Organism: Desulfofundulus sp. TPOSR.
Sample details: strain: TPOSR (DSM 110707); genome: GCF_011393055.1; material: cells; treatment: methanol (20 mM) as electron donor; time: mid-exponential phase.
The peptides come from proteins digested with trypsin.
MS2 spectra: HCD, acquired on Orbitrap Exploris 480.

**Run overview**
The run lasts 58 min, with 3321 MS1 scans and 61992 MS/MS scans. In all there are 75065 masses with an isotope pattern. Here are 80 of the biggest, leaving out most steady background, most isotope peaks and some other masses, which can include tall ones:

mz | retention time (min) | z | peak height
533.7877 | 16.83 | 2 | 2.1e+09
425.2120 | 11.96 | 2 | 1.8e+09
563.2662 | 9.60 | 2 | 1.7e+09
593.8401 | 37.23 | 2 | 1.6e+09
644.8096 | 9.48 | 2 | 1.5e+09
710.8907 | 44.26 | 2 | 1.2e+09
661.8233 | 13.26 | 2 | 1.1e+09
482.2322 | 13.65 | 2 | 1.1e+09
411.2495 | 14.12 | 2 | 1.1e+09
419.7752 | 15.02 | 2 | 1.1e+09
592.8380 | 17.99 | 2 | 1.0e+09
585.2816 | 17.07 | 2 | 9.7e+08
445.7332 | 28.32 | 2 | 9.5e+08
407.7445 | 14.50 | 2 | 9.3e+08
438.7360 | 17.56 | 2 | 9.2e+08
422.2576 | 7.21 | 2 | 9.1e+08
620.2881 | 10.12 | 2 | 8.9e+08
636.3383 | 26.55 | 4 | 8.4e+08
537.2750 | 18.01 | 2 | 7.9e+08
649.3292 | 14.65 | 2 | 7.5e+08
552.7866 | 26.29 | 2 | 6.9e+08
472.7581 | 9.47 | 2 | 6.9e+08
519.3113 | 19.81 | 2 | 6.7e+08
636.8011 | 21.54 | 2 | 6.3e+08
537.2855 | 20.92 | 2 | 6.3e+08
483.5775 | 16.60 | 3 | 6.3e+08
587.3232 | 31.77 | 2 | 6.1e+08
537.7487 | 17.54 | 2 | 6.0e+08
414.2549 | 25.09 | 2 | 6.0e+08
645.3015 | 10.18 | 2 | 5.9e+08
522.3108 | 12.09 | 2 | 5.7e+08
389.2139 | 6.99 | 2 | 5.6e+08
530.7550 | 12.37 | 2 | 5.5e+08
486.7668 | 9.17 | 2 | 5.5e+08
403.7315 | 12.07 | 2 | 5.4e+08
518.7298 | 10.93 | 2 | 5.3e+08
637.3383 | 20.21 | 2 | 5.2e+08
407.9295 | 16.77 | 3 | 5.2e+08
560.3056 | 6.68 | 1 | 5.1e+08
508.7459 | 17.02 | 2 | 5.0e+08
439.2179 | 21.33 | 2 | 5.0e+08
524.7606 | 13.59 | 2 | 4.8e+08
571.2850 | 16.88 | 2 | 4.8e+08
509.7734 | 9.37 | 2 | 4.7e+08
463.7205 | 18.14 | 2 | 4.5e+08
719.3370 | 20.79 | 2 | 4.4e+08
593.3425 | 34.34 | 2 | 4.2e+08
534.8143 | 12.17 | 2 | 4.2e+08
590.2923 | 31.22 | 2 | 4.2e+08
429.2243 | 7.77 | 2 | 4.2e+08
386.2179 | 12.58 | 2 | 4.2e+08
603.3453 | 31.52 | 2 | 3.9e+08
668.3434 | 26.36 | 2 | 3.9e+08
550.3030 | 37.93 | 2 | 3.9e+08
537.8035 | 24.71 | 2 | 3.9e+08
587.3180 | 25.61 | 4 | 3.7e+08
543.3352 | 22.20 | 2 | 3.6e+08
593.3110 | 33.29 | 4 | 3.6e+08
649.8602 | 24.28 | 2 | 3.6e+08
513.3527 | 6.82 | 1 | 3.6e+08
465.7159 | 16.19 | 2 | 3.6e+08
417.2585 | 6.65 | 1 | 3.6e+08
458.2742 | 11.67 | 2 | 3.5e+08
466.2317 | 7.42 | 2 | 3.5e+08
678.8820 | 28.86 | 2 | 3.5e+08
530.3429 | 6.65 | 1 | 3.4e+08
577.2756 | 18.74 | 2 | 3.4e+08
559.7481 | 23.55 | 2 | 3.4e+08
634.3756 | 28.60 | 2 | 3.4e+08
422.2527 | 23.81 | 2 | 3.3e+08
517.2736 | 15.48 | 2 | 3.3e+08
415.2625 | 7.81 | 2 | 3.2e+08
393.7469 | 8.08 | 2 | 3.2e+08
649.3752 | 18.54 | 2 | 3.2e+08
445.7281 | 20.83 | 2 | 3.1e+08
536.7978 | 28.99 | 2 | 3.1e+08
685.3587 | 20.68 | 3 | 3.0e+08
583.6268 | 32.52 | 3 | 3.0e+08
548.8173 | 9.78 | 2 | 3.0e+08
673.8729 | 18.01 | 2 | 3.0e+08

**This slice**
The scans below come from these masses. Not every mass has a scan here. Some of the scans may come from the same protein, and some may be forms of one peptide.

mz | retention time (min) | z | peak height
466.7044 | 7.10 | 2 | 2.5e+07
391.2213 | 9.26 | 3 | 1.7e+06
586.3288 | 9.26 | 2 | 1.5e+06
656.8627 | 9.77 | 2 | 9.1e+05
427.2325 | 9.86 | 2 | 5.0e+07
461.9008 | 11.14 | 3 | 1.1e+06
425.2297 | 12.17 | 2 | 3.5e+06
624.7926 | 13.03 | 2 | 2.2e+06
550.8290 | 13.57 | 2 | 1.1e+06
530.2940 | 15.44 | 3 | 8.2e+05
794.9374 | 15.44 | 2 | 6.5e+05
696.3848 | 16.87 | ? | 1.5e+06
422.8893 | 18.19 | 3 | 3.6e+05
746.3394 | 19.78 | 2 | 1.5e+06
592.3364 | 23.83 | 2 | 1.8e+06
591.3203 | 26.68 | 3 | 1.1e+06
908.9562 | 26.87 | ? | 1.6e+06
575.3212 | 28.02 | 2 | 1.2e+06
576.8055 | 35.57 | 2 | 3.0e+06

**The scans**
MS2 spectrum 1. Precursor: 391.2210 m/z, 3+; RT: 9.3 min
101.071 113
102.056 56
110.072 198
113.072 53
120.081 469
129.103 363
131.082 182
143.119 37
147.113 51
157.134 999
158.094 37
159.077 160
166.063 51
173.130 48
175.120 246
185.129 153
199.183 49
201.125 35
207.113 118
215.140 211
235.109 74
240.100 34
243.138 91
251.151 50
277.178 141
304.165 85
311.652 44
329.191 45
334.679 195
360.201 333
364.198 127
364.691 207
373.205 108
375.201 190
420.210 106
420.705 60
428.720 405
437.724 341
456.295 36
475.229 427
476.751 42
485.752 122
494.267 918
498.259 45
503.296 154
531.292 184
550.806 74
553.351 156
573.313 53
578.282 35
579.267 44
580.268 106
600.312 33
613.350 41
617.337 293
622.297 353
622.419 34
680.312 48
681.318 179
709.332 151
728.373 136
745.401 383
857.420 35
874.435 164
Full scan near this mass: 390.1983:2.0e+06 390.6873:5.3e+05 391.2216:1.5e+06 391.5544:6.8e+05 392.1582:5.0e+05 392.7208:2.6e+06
Peaks accounted for:
175.120 → y1 +R
304.165 → y2 +E
375.201 → y3 +A
503.296 → y4 +K
617.337 → y5 +N
745.401 → y6 +Q
373.205 → y6++
874.435 → y7 +E
437.724 → y7++
494.267 → y8++ +L
550.806 → y9++ +I
185.129 → b2 +AI
158.094 → y1-NH3
600.312 → y5-NH3
728.373 → y6-NH3
364.198 → y6-H2O++
364.691 → y6-NH3++
857.420 → y7-NH3
428.720 → y7-H2O++
485.752 → y8-NH3++
157.134 → a2
101.071 → immonium Q
102.056 → immonium E
Likeliest peptide: AILEQNKAER - 0.99

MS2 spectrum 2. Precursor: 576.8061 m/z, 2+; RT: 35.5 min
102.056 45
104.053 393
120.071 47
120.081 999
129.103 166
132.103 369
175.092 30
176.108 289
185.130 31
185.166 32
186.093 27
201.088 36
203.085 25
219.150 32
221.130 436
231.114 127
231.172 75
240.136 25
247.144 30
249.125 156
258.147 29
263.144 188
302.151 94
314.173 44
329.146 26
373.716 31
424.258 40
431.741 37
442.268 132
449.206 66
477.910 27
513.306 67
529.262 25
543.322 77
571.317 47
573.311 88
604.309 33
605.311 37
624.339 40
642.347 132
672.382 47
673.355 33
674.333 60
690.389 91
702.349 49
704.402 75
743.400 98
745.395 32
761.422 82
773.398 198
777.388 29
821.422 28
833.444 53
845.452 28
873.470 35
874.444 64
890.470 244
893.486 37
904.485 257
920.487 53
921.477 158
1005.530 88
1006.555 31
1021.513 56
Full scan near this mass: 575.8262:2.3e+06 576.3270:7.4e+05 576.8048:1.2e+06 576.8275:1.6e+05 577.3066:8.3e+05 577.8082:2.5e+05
Peaks accounted for:
132.103 → y1 +L
263.144 → y2 +M
704.402 → y6
833.444 → y7 +E
904.485 → y8 +A
1005.530 → y9 +T
249.125 → b2 +FT
449.206 → b4 +AE
690.389 → b6 +KI
761.422 → b7 +A
890.470 → b8 +E
1021.513 → b9 +M
231.114 → b2-H2O
302.151 → b3-H2O
672.382 → b6-H2O
673.355 → b6-NH3
221.130 → a2
185.130 → internal IA
201.088 → internal AE
240.136 → internal EK-H2O
258.147 → internal EK
314.173 → internal IAE
442.268 → internal AEKI
102.056 → immonium E
104.053 → immonium M
120.081 → immonium F
Likeliest peptide: FTAEKIAEML - 0.99

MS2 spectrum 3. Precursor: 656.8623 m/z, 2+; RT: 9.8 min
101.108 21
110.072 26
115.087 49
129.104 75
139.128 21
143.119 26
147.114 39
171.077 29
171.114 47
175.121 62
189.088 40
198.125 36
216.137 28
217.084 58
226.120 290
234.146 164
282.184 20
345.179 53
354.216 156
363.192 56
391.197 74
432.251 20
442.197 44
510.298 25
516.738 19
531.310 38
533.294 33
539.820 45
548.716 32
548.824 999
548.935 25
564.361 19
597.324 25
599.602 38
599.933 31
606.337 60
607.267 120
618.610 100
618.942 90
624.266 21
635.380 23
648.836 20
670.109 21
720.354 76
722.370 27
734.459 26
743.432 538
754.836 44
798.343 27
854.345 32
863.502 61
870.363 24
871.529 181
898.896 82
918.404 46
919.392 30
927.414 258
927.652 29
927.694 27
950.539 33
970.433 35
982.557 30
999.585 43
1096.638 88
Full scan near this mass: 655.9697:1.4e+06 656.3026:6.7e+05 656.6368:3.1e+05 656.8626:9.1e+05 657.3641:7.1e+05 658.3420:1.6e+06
Peaks accounted for:
147.114 → y1 +K
234.146 → y2 +S
363.192 → y3 +E
533.294 → y5 +AV
743.432 → y7 +PI
871.529 → y8 +K
999.585 → y9 +Q
1096.638 → y10 +P
548.824 → y10++
606.337 → y11++ +D
217.084 → b2 +TD
442.197 → b4 +PQ
950.539 → b9
129.104 → y1-H2O
216.137 → y2-H2O
345.179 → y3-H2O
982.557 → y9-NH3
539.820 → y10-H2O++
597.324 → y11-H2O++
189.088 → a2
143.119 → internal AV-CO
171.114 → internal AV
198.125 → internal PQ-CO
226.120 → internal PQ
282.184 → internal PIA
354.216 → internal PQK
510.298 → internal PIAVE
101.108 → immonium K
Likeliest peptide: TDPQKPIAVESK - 0.99

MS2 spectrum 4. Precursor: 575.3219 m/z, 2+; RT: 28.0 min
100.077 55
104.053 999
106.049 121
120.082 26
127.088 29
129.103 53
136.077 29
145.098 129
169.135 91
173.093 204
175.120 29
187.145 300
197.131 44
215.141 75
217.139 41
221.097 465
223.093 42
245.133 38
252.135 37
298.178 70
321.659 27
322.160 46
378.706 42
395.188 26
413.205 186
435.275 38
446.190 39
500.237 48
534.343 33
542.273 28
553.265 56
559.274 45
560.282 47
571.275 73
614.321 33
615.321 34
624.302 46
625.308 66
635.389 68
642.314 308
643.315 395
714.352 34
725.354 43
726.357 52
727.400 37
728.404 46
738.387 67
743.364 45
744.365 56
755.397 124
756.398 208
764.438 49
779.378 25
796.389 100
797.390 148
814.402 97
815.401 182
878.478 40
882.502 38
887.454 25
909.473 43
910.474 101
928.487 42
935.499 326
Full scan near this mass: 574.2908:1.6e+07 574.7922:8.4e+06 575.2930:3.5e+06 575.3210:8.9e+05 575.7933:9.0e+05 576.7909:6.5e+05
Peaks accounted for:
175.120 → y1 +R
435.275 → y3 +LF
534.343 → y4 +V
635.389 → y5 +T
764.438 → y6 +E
878.478 → y7 +N
935.499 → y8 +G
215.141 → b2 +TL
197.131 → b2-H2O
187.145 → a2
120.082 → immonium F
Likeliest peptide: TLGNETVLFR - 0.95

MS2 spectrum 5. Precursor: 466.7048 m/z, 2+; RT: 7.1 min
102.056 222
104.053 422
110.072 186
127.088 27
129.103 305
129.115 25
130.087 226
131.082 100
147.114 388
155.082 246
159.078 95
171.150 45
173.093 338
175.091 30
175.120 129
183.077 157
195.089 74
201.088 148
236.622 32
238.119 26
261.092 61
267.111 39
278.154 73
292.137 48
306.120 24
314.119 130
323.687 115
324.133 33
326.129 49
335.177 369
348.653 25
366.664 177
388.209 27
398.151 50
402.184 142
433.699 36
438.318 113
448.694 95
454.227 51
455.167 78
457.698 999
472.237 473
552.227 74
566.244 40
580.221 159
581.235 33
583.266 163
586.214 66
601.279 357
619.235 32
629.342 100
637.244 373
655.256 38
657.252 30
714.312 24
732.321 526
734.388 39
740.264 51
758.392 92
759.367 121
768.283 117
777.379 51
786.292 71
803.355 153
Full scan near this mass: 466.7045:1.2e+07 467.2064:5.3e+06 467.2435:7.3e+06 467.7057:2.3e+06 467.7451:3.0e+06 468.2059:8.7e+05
Peaks accounted for:
147.114 → y1 +K
278.154 → y2 +M
335.177 → y3 +G
472.237 → y4 +H
236.622 → y4++
601.279 → y5 +E
732.321 → y6 +M
366.664 → y6++
803.355 → y7 +A
402.184 → y7++
201.088 → b2 +EA
655.256 → b6
786.292 → b7 +M
129.103 → y1-H2O
130.087 → y1-NH3
454.227 → y4-H2O
583.266 → y5-H2O
292.137 → y5-H2O++
714.312 → y6-H2O
183.077 → b2-H2O
314.119 → b3-H2O
580.221 → b5-H2O
637.244 → b6-H2O
768.283 → b7-H2O
102.056 → a1
173.093 → a2
457.698 → parent-H2O++
195.089 → internal HG
261.092 → internal ME
267.111 → internal EH
306.120 → internal EHG-H2O
324.133 → internal EHG
326.129 → internal HGM
398.151 → internal MEH
104.053 → immonium M
110.072 → immonium H
Likeliest peptide: EAMEHGMK - 0.99

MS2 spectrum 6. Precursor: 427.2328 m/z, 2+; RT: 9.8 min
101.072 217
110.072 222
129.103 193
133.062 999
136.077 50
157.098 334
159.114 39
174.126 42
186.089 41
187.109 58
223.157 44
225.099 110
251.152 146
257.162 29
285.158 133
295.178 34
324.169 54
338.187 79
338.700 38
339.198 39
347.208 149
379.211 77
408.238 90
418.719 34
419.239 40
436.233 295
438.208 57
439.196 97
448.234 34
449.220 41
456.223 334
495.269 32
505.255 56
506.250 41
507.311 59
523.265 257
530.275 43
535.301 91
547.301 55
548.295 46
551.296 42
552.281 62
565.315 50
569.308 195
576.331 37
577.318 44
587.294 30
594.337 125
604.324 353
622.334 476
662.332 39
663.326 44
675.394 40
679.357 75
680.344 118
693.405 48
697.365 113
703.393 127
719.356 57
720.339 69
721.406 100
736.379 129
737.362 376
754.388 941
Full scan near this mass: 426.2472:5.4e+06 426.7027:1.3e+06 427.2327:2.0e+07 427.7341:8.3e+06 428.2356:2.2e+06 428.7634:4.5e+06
Peaks accounted for:
133.062 → y1 +N
456.223 → y4 +HSV
569.308 → y5 +L
697.365 → y6 +Q
754.388 → y7 +G
157.098 → b2 +VG
285.158 → b3 +Q
535.301 → b5 +LH
622.334 → b6 +S
721.406 → b7 +V
438.208 → y4-H2O
439.196 → y4-NH3
551.296 → y5-H2O
552.281 → y5-NH3
679.357 → y6-H2O
680.344 → y6-NH3
736.379 → y7-H2O
737.362 → y7-NH3
604.324 → b6-H2O
703.393 → b7-H2O
129.103 → a2
257.162 → a3
594.337 → a6
693.405 → a7
418.719 → parent-NH3++
159.114 → internal SV-CO
186.089 → internal GQ
187.109 → internal SV
223.157 → internal LH-CO
225.099 → internal HS
251.152 → internal LH
324.169 → internal HSV
338.187 → internal LHS
379.211 → internal QLH
436.233 → internal GQLH
101.072 → immonium Q
110.072 → immonium H
Likeliest peptide: VGQLHSVN - 0.99

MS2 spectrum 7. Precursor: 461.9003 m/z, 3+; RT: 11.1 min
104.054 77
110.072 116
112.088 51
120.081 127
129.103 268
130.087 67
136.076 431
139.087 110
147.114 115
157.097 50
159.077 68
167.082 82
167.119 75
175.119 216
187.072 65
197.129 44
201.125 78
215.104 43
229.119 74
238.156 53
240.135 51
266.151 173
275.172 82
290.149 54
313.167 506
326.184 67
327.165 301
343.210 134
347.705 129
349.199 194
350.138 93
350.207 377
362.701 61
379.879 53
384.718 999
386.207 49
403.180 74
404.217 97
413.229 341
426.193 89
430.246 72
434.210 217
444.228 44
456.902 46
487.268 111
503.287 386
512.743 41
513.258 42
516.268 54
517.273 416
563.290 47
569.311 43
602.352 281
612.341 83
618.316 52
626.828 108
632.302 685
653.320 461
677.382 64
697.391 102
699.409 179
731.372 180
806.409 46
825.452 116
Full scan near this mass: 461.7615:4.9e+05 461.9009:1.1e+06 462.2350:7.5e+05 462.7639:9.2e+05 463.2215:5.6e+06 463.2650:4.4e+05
Peaks accounted for:
175.119 → y1 +R
343.210 → y3 +PA
430.246 → y4 +S
517.273 → y5 +S
632.302 → y6 +D
731.372 → y7 +V
569.311 → y10++ +RLH
379.879 → y10+++
626.828 → y11++ +D
403.180 → b3 +MDR
516.268 → b4 +L
653.320 → b5 +H
327.165 → b5++
434.210 → b7++ +VD
326.184 → y3-NH3
618.316 → y11-NH3++
104.054 → immonium M
110.072 → immonium H
112.088 → immonium R-NH3
Likeliest peptide: MDRLHVDSSPAR - 0.99

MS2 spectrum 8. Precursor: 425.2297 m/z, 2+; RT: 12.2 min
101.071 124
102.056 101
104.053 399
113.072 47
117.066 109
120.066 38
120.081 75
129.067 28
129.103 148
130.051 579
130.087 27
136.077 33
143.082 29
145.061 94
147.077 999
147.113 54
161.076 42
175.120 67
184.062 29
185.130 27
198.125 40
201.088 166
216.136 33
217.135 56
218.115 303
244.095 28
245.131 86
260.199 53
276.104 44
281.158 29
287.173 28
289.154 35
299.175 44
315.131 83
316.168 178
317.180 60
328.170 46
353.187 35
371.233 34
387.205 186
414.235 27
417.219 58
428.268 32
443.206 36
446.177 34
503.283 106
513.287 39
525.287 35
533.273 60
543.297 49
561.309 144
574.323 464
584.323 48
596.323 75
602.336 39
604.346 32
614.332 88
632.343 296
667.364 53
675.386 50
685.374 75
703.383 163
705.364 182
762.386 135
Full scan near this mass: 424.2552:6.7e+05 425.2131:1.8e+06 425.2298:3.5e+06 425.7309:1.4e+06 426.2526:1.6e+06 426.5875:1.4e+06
Peaks accounted for:
147.077 → y1 +Q
218.115 → y2 +A
289.154 → y3 +A
533.273 → y5 +PF
216.136 → b2 +KS
317.180 → b3 +T
414.235 → b4 +P
561.309 → b5 +F
281.158 → b5++
632.343 → b6 +A
703.383 → b7 +A
129.067 → y1-H2O
130.051 → y1-NH3
201.088 → y2-NH3
198.125 → b2-H2O
299.175 → b3-H2O
543.297 → b5-H2O
614.332 → b6-H2O
685.374 → b7-H2O
604.346 → a6
675.386 → a7
143.082 → internal AA
217.135 → internal PF-CO
245.131 → internal PF
316.168 → internal PFA
387.205 → internal PFAA
417.219 → internal TPFA
101.071 → immonium Q
120.081 → immonium F
Likeliest peptide: KSTPFAAQ - 0.99

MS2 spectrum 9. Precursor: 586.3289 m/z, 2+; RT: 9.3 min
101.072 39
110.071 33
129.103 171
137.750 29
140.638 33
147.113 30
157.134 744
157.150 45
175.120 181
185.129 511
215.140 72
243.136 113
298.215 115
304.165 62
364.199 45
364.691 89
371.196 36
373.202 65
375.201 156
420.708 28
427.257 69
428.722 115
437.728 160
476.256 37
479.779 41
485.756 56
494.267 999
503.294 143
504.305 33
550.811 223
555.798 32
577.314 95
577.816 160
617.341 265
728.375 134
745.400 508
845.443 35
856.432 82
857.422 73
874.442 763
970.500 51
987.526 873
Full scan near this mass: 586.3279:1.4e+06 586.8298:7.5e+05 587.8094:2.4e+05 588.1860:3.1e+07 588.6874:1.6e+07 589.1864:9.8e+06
Same neutral mass as scan 1, in a different charge state and at about the same time. Shared peaks include scan 1's y4, y5, y6, y6++, y7, y7++, y8++ and y9++.
Peaks accounted for:
175.120 → y1 +R
304.165 → y2 +E
375.201 → y3 +A
503.294 → y4 +K
617.341 → y5 +N
745.400 → y6 +Q
373.202 → y6++
874.442 → y7 +E
437.728 → y7++
987.526 → y8 +L
494.267 → y8++
550.811 → y9++ +I
185.129 → b2 +AI
298.215 → b3 +L
427.257 → b4 +E
728.375 → y6-NH3
364.199 → y6-H2O++
364.691 → y6-NH3++
856.432 → y7-H2O
857.422 → y7-NH3
428.722 → y7-H2O++
970.500 → y8-NH3
485.756 → y8-NH3++
157.134 → a2
577.816 → parent-NH3++
215.140 → internal LE-CO
243.136 → internal LE
371.196 → internal LEQ
101.072 → immonium Q
Likeliest peptide: AILEQNKAER - 0.99

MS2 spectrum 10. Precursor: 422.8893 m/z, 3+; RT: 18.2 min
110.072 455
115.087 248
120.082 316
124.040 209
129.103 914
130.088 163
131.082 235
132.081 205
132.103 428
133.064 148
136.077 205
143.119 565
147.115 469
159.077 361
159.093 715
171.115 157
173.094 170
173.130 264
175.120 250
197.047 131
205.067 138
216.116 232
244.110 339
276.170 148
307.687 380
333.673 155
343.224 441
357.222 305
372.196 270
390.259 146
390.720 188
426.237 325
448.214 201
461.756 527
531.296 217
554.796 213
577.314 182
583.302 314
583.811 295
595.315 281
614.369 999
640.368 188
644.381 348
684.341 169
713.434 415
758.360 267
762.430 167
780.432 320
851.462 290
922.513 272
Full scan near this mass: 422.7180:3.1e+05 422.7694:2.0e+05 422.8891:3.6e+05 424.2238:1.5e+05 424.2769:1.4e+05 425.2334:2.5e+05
Peaks accounted for:
147.115 → y1 +K
595.315 → y5
780.432 → y7 +GK
390.720 → y7++
851.462 → y8 +A
426.237 → y8++
922.513 → y9 +A
461.756 → y9++
554.796 → y10++ +W
583.302 → y11++ +G
159.077 → b2 +TG
129.103 → y1-H2O
130.088 → y1-NH3
216.116 → y4-NH3++
762.430 → y7-H2O
131.082 → a2
120.082 → immonium F
159.093 → immonium W
Likeliest peptide: TGWAAGKFTAEK - 0.99

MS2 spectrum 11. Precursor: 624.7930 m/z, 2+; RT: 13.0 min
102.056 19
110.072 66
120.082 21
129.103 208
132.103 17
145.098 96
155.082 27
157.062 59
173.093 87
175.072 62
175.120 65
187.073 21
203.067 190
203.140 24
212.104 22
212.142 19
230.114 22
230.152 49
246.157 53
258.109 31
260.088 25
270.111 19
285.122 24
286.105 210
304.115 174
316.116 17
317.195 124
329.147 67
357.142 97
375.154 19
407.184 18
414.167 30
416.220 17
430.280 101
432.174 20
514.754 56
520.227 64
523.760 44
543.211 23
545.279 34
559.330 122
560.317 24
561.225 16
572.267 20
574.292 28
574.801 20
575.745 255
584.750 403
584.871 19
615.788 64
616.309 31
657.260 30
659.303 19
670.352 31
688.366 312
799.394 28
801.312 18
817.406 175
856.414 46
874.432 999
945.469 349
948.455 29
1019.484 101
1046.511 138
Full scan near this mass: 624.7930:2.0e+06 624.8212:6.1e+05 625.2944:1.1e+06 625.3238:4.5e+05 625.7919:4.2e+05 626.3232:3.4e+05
Peaks accounted for:
175.120 → y1 +R
246.157 → y2 +A
317.195 → y3 +A
430.280 → y4 +I
688.366 → y6 +EE
817.406 → y7 +E
874.432 → y8 +G
945.469 → y9 +A
1046.511 → y10 +T
523.760 → y10++
203.067 → b2 +SD
304.115 → b3 +T
375.154 → b4 +A
432.174 → b5 +G
670.352 → y6-H2O
799.394 → y7-H2O
856.414 → y8-H2O
514.754 → y10-H2O++
572.267 → y11-H2O++
286.105 → b3-H2O
357.142 → b4-H2O
414.167 → b5-H2O
543.211 → b6-H2O
175.072 → a2
615.788 → parent-H2O++
145.098 → internal TA-CO
155.082 → internal TA-H2O
173.093 → internal TA
187.073 → internal GE
212.104 → internal TAG-H2O
230.114 → internal TAG
258.109 → internal AGE
316.116 → internal GEE
102.056 → immonium E
Likeliest peptide: SDTAGEEEIAAR - 0.99

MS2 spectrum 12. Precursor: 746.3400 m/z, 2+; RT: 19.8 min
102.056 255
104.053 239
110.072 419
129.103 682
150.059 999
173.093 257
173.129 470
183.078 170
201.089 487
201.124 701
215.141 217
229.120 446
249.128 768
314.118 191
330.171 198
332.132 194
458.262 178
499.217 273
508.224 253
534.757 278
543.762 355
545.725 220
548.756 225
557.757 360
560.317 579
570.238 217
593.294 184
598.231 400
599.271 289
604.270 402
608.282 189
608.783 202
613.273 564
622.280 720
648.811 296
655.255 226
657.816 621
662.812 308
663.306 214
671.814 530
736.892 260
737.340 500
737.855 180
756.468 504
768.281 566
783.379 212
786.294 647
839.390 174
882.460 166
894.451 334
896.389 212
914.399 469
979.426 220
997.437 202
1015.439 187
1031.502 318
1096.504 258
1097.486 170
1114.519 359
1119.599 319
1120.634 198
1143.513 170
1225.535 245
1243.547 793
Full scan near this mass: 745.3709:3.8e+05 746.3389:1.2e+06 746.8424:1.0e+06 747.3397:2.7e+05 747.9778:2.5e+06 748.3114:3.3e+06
Against scan 5, the neutral mass is about 559.27 Da heavier. The peaks in common include scan 5's b2, b6 and b7. Shifted by that mass: that scan's y3 to 894.451 (y8 here), y4 to 1031.502 (y9 here).
Peaks accounted for:
150.059 → y1 +M
249.128 → y2 +V
894.451 → y8
1031.502 → y9 +H
201.089 → b2 +EA
332.132 → b3 +M
598.231 → b5 +EH
655.255 → b6 +G
786.294 → b7 +M
914.399 → b8 +K
1015.439 → b9 +T
508.224 → b9++
1114.519 → b10 +V
557.757 → b10++
1243.547 → b11 +E
622.280 → b11++
671.814 → b12++ +V
1143.513 → y10-NH3
183.078 → b2-H2O
314.118 → b3-H2O
768.281 → b7-H2O
896.389 → b8-H2O
997.437 → b9-H2O
499.217 → b9-H2O++
1096.504 → b10-H2O
1097.486 → b10-NH3
548.756 → b10-H2O++
1225.535 → b11-H2O
613.273 → b11-H2O++
662.812 → b12-H2O++
663.306 → b12-NH3++
102.056 → a1
173.093 → a2
570.238 → a5
737.340 → parent-H2O++
173.129 → internal TV-CO
201.124 → internal TV
229.120 → internal VE
330.171 → internal TVE
458.262 → internal KTVE
104.053 → immonium M
110.072 → immonium H
Likeliest peptide: EAMEHGMKTVEVM - 0.99

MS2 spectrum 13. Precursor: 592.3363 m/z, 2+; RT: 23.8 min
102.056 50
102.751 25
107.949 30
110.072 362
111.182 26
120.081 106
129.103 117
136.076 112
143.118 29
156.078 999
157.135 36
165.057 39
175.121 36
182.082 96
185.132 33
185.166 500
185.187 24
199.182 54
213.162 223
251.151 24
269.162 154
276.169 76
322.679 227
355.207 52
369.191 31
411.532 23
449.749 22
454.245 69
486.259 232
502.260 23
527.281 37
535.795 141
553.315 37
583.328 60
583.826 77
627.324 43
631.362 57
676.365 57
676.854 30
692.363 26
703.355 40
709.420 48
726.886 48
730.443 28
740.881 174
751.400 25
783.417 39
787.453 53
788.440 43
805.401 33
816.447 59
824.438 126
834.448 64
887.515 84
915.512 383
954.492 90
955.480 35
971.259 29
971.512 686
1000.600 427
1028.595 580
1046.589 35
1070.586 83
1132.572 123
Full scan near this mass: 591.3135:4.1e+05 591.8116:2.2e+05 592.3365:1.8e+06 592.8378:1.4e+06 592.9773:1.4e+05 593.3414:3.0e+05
Peaks accounted for:
156.078 → y1 +H
269.162 → y2 +L
454.245 → y4 +GQ
553.315 → y5 +V
709.420 → y6 +R
355.207 → y6++
824.438 → y7 +D
971.512 → y8 +F
486.259 → y8++
1070.586 → y9 +V
535.795 → y9++
213.162 → b2 +LV
631.362 → b5 +FDR
787.453 → b7 +VG
915.512 → b8 +Q
1028.595 → b9 +L
251.151 → y2-H2O
954.492 → y8-NH3
527.281 → y9-NH3++
449.749 → b8-NH3++
185.166 → a2
887.515 → a8
1000.600 → a9
583.328 → parent-H2O++
583.826 → parent-NH3++
110.072 → immonium H
120.081 → immonium F
Likeliest peptide: LVFDRVGQLH - 0.50; LVFDRVGQIH - 0.50

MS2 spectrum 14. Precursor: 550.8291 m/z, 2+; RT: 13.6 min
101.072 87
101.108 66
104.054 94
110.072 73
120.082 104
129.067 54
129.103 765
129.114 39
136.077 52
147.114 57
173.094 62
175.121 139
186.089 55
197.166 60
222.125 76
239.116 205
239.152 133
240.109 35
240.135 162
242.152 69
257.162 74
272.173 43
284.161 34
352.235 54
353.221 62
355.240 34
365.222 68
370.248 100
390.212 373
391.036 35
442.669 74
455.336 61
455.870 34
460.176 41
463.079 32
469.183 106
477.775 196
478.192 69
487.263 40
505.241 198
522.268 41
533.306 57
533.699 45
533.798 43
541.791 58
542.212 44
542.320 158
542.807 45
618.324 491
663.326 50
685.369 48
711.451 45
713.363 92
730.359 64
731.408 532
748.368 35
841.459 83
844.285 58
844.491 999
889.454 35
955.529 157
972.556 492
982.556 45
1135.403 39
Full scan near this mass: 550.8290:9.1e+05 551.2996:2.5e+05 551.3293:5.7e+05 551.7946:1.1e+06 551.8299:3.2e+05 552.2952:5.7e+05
Peaks accounted for:
175.121 → y1 +R
390.212 → y4 +SGA
505.241 → y5 +D
618.324 → y6 +L
731.408 → y7 +I
844.491 → y8 +L
972.556 → y9 +Q
257.162 → b2 +KQ
370.248 → b3 +L
711.451 → b6 +ILD
955.529 → y9-NH3
477.775 → y9-H2O++
239.152 → b2-H2O
240.135 → b2-NH3
352.235 → b3-H2O
353.221 → b3-NH3
101.108 → a1
542.320 → parent-NH3++
129.067 → internal GA
242.152 → internal QL
101.072 → immonium Q
129.114 → immonium R
Likeliest peptide: KQLILDSGAR - 0.99

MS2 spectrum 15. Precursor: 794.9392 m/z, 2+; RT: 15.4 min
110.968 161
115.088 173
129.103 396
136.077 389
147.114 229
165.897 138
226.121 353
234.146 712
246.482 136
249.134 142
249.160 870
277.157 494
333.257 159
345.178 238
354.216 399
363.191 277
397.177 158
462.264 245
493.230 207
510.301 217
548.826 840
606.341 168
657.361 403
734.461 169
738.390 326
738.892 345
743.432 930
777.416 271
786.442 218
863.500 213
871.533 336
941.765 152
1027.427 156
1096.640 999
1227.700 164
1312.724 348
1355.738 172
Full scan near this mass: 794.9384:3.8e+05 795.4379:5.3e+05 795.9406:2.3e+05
Compared with scan 3, the neutral mass is about 276.15 Da heavier. Shared peaks include that scan's y1, y2, y3, y7, y8, y10, y10++ and y11++. Shifted by that mass: that scan's b2 to 493.230 (b4 here).
Peaks accounted for:
147.114 → y1 +K
234.146 → y2 +S
363.191 → y3 +E
462.264 → y4 +V
743.432 → y7 +PIA
871.533 → y8 +K
1096.640 → y10 +PQ
548.826 → y10++
606.341 → y11++ +D
1312.724 → y12 +T
738.390 → y13++ +Y
277.157 → b2 +IY
493.230 → b4 +TD
1355.738 → b12
129.103 → y1-H2O
345.178 → y3-H2O
249.160 → a2
226.121 → internal PQ
354.216 → internal PQK
136.077 → immonium Y
738.892 → y13++ 13C
Likeliest peptide: IYTDPQKPIAVESK - 0.99

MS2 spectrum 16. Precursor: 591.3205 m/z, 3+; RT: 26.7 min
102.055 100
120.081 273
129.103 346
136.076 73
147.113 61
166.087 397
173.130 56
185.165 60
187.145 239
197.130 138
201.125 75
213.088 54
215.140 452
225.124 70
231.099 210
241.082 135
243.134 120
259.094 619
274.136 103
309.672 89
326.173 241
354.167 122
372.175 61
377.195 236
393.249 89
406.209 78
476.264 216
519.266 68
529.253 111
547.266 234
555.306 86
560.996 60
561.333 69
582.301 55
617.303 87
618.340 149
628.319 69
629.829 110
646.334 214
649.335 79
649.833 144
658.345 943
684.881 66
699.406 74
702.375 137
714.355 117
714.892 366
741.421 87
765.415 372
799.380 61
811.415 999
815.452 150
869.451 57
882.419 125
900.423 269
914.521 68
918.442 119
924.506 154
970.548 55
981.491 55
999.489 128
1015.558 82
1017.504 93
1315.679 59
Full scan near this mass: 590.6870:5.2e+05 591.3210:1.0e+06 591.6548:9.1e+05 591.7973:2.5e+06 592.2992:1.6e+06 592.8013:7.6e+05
Peaks accounted for:
147.113 → y1 +K
555.306 → y4 +RHD
702.375 → y5 +F
815.452 → y6 +L
914.521 → y7 +V
1015.558 → y8 +T
629.829 → y10++ +NE
1315.679 → y11 +G
658.345 → y11++
714.892 → y12++ +L
765.415 → y13++ +T
243.134 → b2 +EL
628.319 → b6
129.103 → y1-H2O
649.335 → y11-H2O++
649.833 → y11-NH3++
225.124 → b2-H2O
326.173 → b3-H2O
102.055 → a1
215.140 → a2
120.081 → immonium F
Likeliest peptide: ELTLGNETVLFRHDK - 0.99

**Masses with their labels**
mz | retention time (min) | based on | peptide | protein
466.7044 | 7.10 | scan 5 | EAMEHGMK | rpsK
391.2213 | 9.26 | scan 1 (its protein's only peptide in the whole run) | AILEQNKAER | Putative DeoR family transcriptional regulator, stage III sporulation protein D (A0A1M6HPK6) (rests on one peptide)
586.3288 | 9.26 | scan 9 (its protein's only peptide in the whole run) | AILEQNKAER | Putative DeoR family transcriptional regulator, stage III sporulation protein D (A0A1M6HPK6) (rests on one peptide)
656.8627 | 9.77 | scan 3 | TDPQKPIAVESK | CO-methylating acetyl-CoA synthase corrinoid iron-sulfur protein large subunit (A0A1M6DNA6)
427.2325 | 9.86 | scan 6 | VGQLHSVN | CO-methylating acetyl-CoA synthase corrinoid iron-sulfur protein large subunit (A0A1M6DNA6)
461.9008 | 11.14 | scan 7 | MDRLHVDSSPAR | spoIIAB
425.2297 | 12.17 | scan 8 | KSTPFAAQ | rpsK
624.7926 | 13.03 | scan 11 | SDTAGEEEIAAR | CO-methylating acetyl-CoA synthase corrinoid iron-sulfur protein large subunit (A0A1M6DNA6)
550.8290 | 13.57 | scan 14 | KQLILDSGAR | CO-methylating acetyl-CoA synthase corrinoid iron-sulfur protein large subunit (A0A1M6DNA6)
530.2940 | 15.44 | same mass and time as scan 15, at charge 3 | IYTDPQKPIAVESK | CO-methylating acetyl-CoA synthase corrinoid iron-sulfur protein large subunit (A0A1M6DNA6)
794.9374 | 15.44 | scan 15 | IYTDPQKPIAVESK | CO-methylating acetyl-CoA synthase corrinoid iron-sulfur protein large subunit (A0A1M6DNA6)
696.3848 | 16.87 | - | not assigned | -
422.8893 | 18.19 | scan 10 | TGWAAGKFTAEK | CO-methylating acetyl-CoA synthase corrinoid iron-sulfur protein large subunit (A0A1M6DNA6)
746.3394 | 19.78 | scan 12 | EAMEHGMKTVEVM | rpsK
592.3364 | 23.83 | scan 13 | LVFDRVGQLH (I or L uncertain) | CO-methylating acetyl-CoA synthase corrinoid iron-sulfur protein large subunit (A0A1M6DNA6)
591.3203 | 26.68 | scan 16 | ELTLGNETVLFRHDK | CO-methylating acetyl-CoA synthase corrinoid iron-sulfur protein large subunit (A0A1M6DNA6)
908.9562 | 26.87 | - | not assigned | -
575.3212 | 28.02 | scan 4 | TLGNETVLFR | CO-methylating acetyl-CoA synthase corrinoid iron-sulfur protein large subunit (A0A1M6DNA6)
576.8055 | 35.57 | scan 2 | FTAEKIAEML | CO-methylating acetyl-CoA synthase corrinoid iron-sulfur protein large subunit (A0A1M6DNA6)

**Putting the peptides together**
- Scans 2, 3, 4, 6, 10, 11, 13, 14, 15 and 16: 10 peptides of CO-methylating acetyl-CoA synthase corrinoid iron-sulfur protein large subunit (SAMN02745219_00979, A0A1M6DNA6, Desulfofundulus thermosubterraneus). These scans cover residues 72-86, 99-110, 117-129, 227-236, 310-323 and 374-390 of its 445 residues.
- Scans 5, 8 and 12: 3 peptides of Small ribosomal subunit protein uS11 (rpsK, A0A1M6GA75, Desulfofundulus thermosubterraneus). These scans cover residues 57-64 and 73-85 of its 129 residues.